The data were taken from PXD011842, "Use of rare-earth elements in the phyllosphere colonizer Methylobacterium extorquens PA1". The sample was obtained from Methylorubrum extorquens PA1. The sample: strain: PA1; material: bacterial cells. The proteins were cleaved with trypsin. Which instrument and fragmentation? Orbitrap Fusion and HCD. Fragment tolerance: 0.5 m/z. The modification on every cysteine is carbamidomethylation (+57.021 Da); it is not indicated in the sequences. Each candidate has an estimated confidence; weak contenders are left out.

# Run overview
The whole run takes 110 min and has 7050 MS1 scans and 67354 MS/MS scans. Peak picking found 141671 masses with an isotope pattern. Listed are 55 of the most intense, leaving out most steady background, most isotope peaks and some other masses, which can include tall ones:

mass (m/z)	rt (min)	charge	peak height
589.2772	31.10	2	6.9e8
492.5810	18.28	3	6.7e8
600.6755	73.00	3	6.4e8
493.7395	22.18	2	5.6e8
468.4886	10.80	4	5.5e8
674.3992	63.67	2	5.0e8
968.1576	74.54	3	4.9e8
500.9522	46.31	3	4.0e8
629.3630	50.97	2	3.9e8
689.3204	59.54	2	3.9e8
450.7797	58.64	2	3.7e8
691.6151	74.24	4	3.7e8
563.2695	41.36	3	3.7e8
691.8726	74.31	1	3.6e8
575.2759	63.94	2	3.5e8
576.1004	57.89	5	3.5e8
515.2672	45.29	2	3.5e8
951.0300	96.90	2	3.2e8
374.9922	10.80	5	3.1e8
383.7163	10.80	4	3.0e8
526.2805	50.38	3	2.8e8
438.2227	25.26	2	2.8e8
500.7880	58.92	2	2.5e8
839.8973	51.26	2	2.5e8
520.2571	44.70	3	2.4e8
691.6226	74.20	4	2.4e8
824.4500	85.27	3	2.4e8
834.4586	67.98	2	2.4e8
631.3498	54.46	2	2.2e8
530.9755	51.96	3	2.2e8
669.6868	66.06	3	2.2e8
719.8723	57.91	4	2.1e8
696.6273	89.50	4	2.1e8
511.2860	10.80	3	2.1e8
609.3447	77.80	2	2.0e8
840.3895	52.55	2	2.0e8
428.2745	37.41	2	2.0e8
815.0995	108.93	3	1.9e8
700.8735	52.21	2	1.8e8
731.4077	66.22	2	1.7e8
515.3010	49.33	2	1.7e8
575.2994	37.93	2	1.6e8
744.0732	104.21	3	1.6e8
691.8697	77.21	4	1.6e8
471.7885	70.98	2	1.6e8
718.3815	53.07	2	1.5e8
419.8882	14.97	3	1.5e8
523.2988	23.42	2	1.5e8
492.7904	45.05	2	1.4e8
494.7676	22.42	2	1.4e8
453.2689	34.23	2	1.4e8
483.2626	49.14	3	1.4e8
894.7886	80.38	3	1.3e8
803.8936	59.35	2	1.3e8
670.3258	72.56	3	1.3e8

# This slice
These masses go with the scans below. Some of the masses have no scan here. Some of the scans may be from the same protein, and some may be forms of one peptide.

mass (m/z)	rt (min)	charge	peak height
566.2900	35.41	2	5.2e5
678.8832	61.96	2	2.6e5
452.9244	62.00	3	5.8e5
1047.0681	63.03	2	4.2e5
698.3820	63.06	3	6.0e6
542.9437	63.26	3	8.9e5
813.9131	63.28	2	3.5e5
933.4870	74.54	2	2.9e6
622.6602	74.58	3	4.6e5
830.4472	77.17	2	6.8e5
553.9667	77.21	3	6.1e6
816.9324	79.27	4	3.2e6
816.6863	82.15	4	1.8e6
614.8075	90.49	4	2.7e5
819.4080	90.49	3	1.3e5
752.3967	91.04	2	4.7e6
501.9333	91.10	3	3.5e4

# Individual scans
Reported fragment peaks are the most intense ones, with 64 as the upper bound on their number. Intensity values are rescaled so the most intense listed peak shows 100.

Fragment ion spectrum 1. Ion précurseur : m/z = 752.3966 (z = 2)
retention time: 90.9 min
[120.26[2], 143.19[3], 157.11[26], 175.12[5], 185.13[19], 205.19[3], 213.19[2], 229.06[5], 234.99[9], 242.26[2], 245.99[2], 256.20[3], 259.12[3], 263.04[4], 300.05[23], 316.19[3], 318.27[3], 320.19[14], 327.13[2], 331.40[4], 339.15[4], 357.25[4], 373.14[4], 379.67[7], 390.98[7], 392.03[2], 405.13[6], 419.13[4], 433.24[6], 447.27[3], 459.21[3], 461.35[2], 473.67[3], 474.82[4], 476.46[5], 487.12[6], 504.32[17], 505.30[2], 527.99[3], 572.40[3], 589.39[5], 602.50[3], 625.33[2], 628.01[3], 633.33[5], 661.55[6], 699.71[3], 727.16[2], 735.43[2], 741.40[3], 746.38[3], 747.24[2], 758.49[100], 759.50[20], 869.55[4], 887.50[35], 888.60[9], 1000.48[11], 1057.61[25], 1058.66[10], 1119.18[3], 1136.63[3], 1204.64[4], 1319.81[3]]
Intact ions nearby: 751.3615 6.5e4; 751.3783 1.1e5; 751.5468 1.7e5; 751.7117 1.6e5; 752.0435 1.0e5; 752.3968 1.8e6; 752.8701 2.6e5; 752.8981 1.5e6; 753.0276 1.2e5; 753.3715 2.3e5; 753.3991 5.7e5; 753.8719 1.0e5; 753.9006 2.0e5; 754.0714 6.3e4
Interpreted peaks: 175.12 = y1+ +R, 758.49 = y6+, 887.50 = y7+ +E, 1000.48 = y8+ +I, 1057.61 = y9+ +G, 1204.64 = y10+ +F, 1319.81 = y11+ +D, 185.13 = b2+ +AI, 300.05 = b3+ +D, 447.27 = b4+ +F, 504.32 = b5+ +G, 746.38 = b7+ +IE, 433.24 = y3-H2O+, 741.40 = y6-NH3+, 869.55 = y7-H2O+, 589.39 = a6+, 157.11 = y1-H2O+ or a2+, 120.26 = immonium F, 505.30 = b5+ iso1, 759.50 = y6+ iso1, 888.60 = y7+ iso1, 1058.66 = y9+ iso1
Candidates, best first:
1) AIDFGIEPPLFER - confident
From: Lon protease (lon, A0AAX3WQH4, Methylorubrum extorquens)

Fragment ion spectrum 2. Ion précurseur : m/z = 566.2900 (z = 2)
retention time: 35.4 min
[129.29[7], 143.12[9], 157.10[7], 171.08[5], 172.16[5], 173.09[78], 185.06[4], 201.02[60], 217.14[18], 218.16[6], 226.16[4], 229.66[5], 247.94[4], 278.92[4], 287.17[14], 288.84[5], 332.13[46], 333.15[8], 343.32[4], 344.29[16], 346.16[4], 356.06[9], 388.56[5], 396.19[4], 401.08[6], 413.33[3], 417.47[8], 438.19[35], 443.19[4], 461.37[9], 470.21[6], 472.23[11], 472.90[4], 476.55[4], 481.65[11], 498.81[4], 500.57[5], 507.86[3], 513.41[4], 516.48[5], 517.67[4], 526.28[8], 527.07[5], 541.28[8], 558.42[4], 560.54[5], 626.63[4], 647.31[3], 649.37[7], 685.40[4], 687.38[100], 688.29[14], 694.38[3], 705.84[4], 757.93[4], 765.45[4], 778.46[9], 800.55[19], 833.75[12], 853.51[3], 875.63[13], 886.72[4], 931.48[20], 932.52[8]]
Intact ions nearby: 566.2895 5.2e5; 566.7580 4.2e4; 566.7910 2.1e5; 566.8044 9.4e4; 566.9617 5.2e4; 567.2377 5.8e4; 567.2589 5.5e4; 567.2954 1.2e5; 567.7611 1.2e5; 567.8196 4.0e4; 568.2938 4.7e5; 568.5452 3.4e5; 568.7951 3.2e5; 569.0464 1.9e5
Interpreted peaks: 461.37 = y4+, 687.38 = y6+ +PE, 344.29 = y6++, 931.48 = y8+ +MI, 201.02 = b2+ +TV, 443.19 = y4-H2O+, 173.09 = a2+, 417.47 = a4+, 332.13 = y3+ or b3+, 800.55 = y7+ or b7+, 688.29 = y6+ iso1, 932.52 = y8+ iso1
Candidates, best first:
1) TVMIPEENAK - confident
From: Lon protease (lon, A0AAX3WQH4, Methylorubrum extorquens)

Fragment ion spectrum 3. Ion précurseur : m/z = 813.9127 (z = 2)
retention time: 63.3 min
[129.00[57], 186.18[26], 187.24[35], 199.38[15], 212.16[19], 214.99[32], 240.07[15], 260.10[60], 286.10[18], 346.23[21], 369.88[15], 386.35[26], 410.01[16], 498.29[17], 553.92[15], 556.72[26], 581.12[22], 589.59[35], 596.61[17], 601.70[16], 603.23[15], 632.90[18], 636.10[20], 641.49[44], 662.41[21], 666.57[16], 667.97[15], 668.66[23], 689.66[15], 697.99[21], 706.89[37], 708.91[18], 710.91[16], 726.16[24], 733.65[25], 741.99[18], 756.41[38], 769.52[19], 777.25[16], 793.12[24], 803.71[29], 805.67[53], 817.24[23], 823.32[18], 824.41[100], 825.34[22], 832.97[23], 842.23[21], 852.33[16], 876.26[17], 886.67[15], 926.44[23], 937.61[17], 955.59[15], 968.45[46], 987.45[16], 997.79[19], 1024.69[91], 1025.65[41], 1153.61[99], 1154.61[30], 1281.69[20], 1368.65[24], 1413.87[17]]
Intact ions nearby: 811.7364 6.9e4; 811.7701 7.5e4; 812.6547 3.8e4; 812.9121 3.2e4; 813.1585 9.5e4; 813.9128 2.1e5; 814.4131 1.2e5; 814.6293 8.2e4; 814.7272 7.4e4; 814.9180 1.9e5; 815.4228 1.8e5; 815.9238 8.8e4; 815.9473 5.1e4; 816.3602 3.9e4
Interpreted peaks: 666.57 = y6+, 824.41 = y8+ +SA, 937.61 = y9+ +I, 1024.69 = y10+ +S, 1153.61 = y11+ +E, 1281.69 = y12+ +K, 641.49 = y12++, 706.89 = y13++ +M, 756.41 = y14++ +V, 214.99 = b2+ +DV, 346.23 = b3+ +M, 603.23 = b5+ +KE, 187.24 = a2+, 662.41 = a6+, 825.34 = y8+ iso1, 1025.65 = y10+ iso1, 1154.61 = y11+ iso1
Candidates, best first:
1) DVMKESISAAASYVR - confident
From: Lon protease (lon, A0AAX3WQH4, Methylorubrum extorquens)

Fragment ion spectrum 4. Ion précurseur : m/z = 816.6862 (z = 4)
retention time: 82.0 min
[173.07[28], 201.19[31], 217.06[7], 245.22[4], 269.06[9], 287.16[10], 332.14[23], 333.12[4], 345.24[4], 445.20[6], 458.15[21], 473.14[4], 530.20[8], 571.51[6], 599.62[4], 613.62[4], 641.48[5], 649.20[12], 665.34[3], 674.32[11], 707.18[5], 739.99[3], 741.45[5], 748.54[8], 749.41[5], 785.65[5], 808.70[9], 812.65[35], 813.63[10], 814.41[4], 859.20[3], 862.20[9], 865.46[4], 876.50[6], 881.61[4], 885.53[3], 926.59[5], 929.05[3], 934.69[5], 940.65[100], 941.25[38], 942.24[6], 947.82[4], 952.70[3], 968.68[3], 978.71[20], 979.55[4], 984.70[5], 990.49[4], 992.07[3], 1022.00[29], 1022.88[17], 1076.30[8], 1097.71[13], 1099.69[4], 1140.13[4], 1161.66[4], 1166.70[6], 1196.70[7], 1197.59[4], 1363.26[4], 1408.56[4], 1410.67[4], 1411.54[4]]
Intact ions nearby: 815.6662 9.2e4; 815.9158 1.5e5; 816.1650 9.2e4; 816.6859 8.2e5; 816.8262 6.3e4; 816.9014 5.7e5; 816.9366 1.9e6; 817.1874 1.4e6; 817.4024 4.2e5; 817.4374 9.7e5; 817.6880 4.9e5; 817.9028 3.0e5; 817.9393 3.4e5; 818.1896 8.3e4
Interpreted peaks: 458.15 = y4+, 571.51 = y5+ +I, 1097.71 = y10+, 613.62 = y11++ +K, 862.20 = y16++, 1076.30 = y20++, 1140.13 = y21++ +K, 940.65 = y26+++, 1022.00 = y28+++ +MI, 201.19 = b2+ +TV, 332.14 = b3+ +M, 445.20 = b4+ +I, 245.22 = y2-NH3+, 173.07 = a2+
Candidates, best first:
1) TVMIPEENAKDIAEVPDSVKNGLEIIPVSR - confident
From: Lon protease (lon, A0AAX3WQH4, Methylorubrum extorquens)

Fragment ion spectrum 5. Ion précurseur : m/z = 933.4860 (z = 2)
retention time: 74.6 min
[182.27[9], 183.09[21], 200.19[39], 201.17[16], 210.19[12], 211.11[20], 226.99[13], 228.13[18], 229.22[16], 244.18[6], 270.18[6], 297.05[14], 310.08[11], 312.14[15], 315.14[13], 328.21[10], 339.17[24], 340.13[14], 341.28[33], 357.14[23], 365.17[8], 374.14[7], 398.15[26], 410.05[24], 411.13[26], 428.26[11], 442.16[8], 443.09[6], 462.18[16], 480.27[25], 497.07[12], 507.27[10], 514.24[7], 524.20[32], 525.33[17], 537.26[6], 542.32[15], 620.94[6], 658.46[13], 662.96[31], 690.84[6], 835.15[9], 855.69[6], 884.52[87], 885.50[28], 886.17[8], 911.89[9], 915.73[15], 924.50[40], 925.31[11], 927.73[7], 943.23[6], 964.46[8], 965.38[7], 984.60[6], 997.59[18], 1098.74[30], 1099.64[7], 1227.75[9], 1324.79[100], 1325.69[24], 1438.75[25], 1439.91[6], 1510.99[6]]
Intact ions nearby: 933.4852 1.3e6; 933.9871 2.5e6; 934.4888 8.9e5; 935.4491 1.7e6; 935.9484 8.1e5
Interpreted peaks: 244.18 = y2+ +PK, 341.28 = y3+ +P, 398.15 = y4+ +G, 658.46 = y6+ +FL, 884.52 = y8+ +PE, 997.59 = y9+ +L, 1098.74 = y10+ +T, 1227.75 = y11+ +E, 1324.79 = y12+ +P, 662.96 = y12++, 1438.75 = y13+ +N, 228.13 = b2+ +QV, 357.14 = b3+ +E, 428.26 = b4+ +A, 542.32 = b5+ +N, 210.19 = b2-H2O+, 211.11 = b2-NH3+, 339.17 = b3-H2O+, 411.13 = b4-NH3+, 524.20 = b5-H2O+, 964.46 = b9-H2O+, 200.19 = a2+, 514.24 = a5+, 924.50 = parent-H2O++, 885.50 = y8+ iso1, 1099.64 = y10+ iso1, 1325.69 = y12+ iso1, 1439.91 = y13+ iso1
Candidates, best first:
1) QVEANPETLPEFLGPPK - confident
From: Lon protease (lon, A0AAX3WQH4, Methylorubrum extorquens)

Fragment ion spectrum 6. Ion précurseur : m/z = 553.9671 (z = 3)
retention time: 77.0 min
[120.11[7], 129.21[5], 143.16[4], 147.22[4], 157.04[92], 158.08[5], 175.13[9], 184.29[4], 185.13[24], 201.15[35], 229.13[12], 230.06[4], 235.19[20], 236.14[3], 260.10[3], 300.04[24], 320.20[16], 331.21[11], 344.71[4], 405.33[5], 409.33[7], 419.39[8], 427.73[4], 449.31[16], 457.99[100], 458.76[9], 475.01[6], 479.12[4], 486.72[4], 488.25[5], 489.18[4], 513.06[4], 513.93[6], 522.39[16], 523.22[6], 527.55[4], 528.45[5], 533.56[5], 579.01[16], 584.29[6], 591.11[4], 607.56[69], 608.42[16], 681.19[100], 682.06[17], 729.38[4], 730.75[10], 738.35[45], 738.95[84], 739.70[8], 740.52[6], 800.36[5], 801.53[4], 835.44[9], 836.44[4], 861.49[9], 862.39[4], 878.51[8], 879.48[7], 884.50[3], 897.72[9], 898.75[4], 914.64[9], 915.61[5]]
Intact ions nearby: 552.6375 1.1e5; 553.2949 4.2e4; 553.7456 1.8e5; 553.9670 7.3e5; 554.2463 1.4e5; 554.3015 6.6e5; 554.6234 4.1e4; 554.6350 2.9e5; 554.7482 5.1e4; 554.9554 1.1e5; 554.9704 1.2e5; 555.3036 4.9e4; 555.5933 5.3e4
Relative to scan 1, this peptide measures about 156.10 Da heavier. Shared peaks include scan 1's b2+, b3+ and y1+. Moved by the same mass: scan 1's y6+ to 914.64 (y7+ here).
Interpreted peaks: 175.13 = y1+ +R, 331.21 = y2+ +R, 914.64 = y7+, 457.99 = y7++, 522.39 = y8++ +E, 579.01 = y9++ +I, 681.19 = y11++ +FG, 738.35 = y12++ +D, 185.13 = b2+ +AI, 300.04 = b3+ +D, 157.04 = a2+ or y1-H2O+, 607.56 = y10++ or y4+, 120.11 = immonium F, 915.61 = y7+ iso1
Candidates, best first:
1) AIDFGIEPPLFERR - confident
From: Lon protease (lon, A0AAX3WQH4, Methylorubrum extorquens)

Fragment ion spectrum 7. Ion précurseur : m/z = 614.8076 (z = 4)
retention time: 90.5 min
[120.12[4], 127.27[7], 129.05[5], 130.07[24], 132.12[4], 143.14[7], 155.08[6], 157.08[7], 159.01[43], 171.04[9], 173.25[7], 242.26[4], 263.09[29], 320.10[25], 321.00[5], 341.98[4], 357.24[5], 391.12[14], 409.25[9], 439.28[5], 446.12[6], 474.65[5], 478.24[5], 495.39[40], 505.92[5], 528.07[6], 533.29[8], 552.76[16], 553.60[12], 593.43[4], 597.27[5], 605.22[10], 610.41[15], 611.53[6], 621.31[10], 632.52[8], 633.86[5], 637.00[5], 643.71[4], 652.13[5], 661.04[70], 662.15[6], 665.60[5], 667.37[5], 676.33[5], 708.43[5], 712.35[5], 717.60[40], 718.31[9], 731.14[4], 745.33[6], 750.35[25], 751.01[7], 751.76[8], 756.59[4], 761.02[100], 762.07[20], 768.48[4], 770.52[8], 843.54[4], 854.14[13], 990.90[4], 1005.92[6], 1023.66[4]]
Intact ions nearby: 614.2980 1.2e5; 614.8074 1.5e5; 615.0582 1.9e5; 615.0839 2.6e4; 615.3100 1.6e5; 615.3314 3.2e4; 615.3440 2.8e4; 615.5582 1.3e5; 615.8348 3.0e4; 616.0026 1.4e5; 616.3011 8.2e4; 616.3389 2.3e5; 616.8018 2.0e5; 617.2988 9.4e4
Interpreted peaks: 495.39 = y8++, 552.76 = y9++ +D, 661.04 = y11++ +TD, 717.60 = y12++ +I, 761.02 = y13++ +S, 854.14 = y14++ +W, 409.25 = b4+, 621.31 = b6+ +PD, 750.35 = b7+ +E, 1023.66 = b9+ +WS, 391.12 = b4-H2O+, 159.01 = immonium W
Candidates, best first:
1) HGLTPDEWSITDDGLMMLIRR - confident
From: Lon protease (lon, A0AAX3WQH4, Methylorubrum extorquens)

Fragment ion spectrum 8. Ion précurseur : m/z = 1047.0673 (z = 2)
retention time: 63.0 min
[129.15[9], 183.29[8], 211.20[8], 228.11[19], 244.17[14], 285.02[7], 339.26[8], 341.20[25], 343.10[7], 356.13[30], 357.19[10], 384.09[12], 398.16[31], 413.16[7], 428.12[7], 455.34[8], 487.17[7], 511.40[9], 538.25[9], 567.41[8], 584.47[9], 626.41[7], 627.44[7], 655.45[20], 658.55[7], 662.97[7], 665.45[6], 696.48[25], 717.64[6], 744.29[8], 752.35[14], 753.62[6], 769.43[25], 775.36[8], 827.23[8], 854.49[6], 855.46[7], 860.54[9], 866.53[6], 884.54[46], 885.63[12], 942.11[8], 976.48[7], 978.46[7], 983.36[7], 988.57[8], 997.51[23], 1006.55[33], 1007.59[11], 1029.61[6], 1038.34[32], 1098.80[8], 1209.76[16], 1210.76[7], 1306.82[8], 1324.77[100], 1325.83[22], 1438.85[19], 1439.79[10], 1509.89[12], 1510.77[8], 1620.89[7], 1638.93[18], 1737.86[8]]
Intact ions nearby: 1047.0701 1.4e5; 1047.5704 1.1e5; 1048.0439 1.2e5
Compared with scan 5, this peptide measures about 227.16 Da heavier. Recurring here: that scan's y4+, y6+, y8+, y9+, y10+, y12+, y12++ and y13+. Shifted by that mass: scan 5's b2+ to 455.34 (b4+ here), b3+ to 584.47 (b5+ here), b4+ to 655.45 (b6+ here), b5+ to 769.43 (b7+ here).
Interpreted peaks: 244.17 = y2+ +PK, 341.20 = y3+ +P, 398.16 = y4+ +G, 511.40 = y5+ +L, 658.55 = y6+ +F, 884.54 = y8+ +PE, 997.51 = y9+ +L, 1098.80 = y10+ +T, 1324.77 = y12+ +PE, 662.97 = y12++, 1438.85 = y13+ +N, 1509.89 = y14+ +A, 1638.93 = y15+ +E, 1737.86 = y16+ +V, 228.11 = b2+ +VK, 356.13 = b3+ +Q, 455.34 = b4+ +V, 584.47 = b5+ +E, 655.45 = b6+ +A, 769.43 = b7+ +N, 1209.76 = b11+, 129.15 = y1-H2O+, 1620.89 = y15-H2O+, 860.54 = y16-H2O++, 988.57 = y18-H2O++, 211.20 = b2-NH3+, 339.26 = b3-NH3+, 567.41 = b5-NH3+, 752.35 = b7-NH3+, 978.46 = b9-NH3+, 627.44 = a6+, 1038.34 = parent-H2O++, 357.19 = b3+ iso1, 885.63 = y8+ iso1, 1325.83 = y12+ iso1, 1439.79 = y13+ iso1, 1510.77 = y14+ iso1
Candidates, best first:
1) VKQVEANPETLPEFLGPPK - confident
From: Lon protease (lon, A0AAX3WQH4, Methylorubrum extorquens)

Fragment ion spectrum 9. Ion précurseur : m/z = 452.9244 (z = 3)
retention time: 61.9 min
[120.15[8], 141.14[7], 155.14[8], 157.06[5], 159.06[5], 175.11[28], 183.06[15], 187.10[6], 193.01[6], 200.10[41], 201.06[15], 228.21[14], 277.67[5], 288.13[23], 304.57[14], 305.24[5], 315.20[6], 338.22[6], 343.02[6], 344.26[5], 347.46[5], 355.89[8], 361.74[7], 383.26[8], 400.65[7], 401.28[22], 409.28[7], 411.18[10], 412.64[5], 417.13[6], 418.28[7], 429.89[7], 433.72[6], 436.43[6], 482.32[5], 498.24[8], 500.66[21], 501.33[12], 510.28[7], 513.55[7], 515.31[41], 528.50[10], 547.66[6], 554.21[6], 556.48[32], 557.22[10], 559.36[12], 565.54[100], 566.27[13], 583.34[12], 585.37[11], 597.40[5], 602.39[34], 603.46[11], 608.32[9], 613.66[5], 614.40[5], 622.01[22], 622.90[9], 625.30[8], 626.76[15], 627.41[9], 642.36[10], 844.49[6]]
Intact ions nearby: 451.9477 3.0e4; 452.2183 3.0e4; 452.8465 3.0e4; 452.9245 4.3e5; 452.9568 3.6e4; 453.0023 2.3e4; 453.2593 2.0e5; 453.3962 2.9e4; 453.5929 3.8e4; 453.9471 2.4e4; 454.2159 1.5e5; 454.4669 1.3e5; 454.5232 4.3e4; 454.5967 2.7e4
Interpreted peaks: 175.11 = y1+ +R, 288.13 = y2+ +I, 401.28 = y3+ +L, 515.31 = y4+ +N, 602.39 = y5+ +S, 844.49 = y7+ +EI, 500.66 = y8++ +R, 565.54 = y9++ +E, 622.01 = y10++ +L, 228.21 = b2+ +NL, 642.36 = b5+ +ERE, 157.06 = y1-H2O+, 383.26 = y3-H2O+, 498.24 = y4-NH3+, 585.37 = y5-NH3+, 556.48 = y9-H2O++, 625.30 = b5-NH3+, 200.10 = a2+, 603.46 = y5+ iso1
Candidates, best first:
1) NLEREISNLIR - confident
From: Lon protease (lon, A0AAX3WQH4, Methylorubrum extorquens)

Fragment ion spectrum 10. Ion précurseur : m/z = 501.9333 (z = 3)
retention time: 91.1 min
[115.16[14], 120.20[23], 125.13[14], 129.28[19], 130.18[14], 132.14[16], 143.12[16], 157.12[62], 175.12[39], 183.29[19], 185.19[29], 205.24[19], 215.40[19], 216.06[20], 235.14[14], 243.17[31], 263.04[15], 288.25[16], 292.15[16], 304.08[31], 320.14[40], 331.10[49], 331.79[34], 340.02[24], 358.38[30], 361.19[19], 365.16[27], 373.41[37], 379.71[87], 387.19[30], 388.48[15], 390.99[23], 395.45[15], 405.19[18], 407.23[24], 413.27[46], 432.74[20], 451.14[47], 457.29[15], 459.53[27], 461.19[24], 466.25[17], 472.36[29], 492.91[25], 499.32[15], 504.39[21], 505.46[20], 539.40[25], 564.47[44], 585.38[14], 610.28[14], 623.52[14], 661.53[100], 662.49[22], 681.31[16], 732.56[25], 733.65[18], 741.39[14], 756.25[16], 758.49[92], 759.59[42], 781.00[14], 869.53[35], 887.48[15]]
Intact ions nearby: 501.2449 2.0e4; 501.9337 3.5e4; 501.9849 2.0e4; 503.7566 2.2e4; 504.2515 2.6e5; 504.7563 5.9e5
Same neutral mass as scan 1, in a different charge state and at about the same time. Shared peaks include that scan's b2+, b5+, y1+, y6+ and y7+.
Interpreted peaks: 175.12 = y1+ +R, 304.08 = y2+ +E, 451.14 = y3+ +F, 564.47 = y4+ +L, 661.53 = y5+ +P, 758.49 = y6+ +P, 379.71 = y6++, 887.48 = y7+ +E, 185.19 = b2+ +AI, 504.39 = b5+ +DFG, 413.27 = b8-H2O++, 157.12 = a2+ or y1-H2O+, 120.20 = immonium F, 662.49 = y5+ iso1, 759.59 = y6+ iso1
Candidates, best first:
1) AIDFGIEPPLFER - confident
From: Lon protease (lon, A0AAX3WQH4, Methylorubrum extorquens)

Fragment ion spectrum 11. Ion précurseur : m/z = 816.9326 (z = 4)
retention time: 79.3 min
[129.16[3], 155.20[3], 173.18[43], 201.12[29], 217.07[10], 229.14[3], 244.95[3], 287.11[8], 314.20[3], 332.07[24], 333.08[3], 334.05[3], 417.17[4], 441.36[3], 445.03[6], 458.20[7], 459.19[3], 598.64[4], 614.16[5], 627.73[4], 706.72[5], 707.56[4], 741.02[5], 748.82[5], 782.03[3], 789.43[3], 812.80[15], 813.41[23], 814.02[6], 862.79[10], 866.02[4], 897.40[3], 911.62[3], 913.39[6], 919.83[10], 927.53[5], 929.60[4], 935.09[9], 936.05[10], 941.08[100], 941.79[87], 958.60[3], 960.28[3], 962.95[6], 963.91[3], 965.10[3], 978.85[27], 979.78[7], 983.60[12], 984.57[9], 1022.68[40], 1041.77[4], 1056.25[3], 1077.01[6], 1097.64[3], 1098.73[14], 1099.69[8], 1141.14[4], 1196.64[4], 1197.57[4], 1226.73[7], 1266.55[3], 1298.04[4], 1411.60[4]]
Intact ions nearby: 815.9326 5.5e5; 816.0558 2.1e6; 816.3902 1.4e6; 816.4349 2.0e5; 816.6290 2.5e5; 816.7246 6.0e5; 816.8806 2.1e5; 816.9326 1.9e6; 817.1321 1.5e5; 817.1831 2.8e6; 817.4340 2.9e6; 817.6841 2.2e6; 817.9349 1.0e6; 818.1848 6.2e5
Relative to scan 4, the neutral mass is about 0.99 Da heavier. Recurring here: that scan's b2+, b3+, b4+, y4+ and y26+++.
Interpreted peaks: 458.20 = y4+, 813.41 = y7+ +EII, 983.60 = y9+ +GL, 1098.73 = y10+ +N(deam), 862.79 = y16++, 941.08 = y26+++, 978.85 = y27+++ +I, 1022.68 = y28+++ +M, 201.12 = b2+ +TV, 332.07 = b3+ +M, 445.03 = b4+ +I, 314.20 = b3-H2O+, 897.40 = b8-NH3+, 173.18 = a2+, 459.19 = y4+ iso1, 984.57 = y9+ iso1, 1099.69 = y10+ iso1
Candidates, best first:
1) TVMIPEENAKDIAEVPDSVKN(deam)GLEIIPVSR - leaning
From: Lon protease (lon, A0AAX3WQH4, Methylorubrum extorquens), if the peptide is right

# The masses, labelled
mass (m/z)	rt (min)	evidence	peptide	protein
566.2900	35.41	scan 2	TVMIPEENAK	lon
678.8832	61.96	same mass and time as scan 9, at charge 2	NLEREISNLIR	lon
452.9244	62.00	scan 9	NLEREISNLIR	lon
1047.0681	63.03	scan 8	VKQVEANPETLPEFLGPPK	lon
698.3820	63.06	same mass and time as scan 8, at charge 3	VKQVEANPETLPEFLGPPK	lon
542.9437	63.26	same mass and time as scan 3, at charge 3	DVMKESISAAASYVR	lon
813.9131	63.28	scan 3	DVMKESISAAASYVR	lon
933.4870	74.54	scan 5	QVEANPETLPEFLGPPK	lon
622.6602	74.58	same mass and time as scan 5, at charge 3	QVEANPETLPEFLGPPK	lon
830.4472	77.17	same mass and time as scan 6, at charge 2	AIDFGIEPPLFERR	lon
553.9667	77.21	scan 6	AIDFGIEPPLFERR	lon
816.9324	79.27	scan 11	TVMIPEENAKDIAEVPDSVKN(deam)GLEIIPVSR (uncertain)	lon, if the peptide is right
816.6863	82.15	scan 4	TVMIPEENAKDIAEVPDSVKNGLEIIPVSR	lon
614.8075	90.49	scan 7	HGLTPDEWSITDDGLMMLIRR	lon
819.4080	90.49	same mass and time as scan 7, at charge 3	HGLTPDEWSITDDGLMMLIRR	lon
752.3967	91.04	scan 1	AIDFGIEPPLFER	lon
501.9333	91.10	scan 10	AIDFGIEPPLFER	lon

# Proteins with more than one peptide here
- Scans 1, 2, 3, 4, 5, 6, 7, 8, 9 and 10: 9 peptides of Lon protease (lon, A0AAX3WQH4, Methylorubrum extorquens). These scans cover residues 520-540, 549-559, 570-588, 637-651, 654-667 and 738-767 of its 806 residues. Scan 11 may belong here too.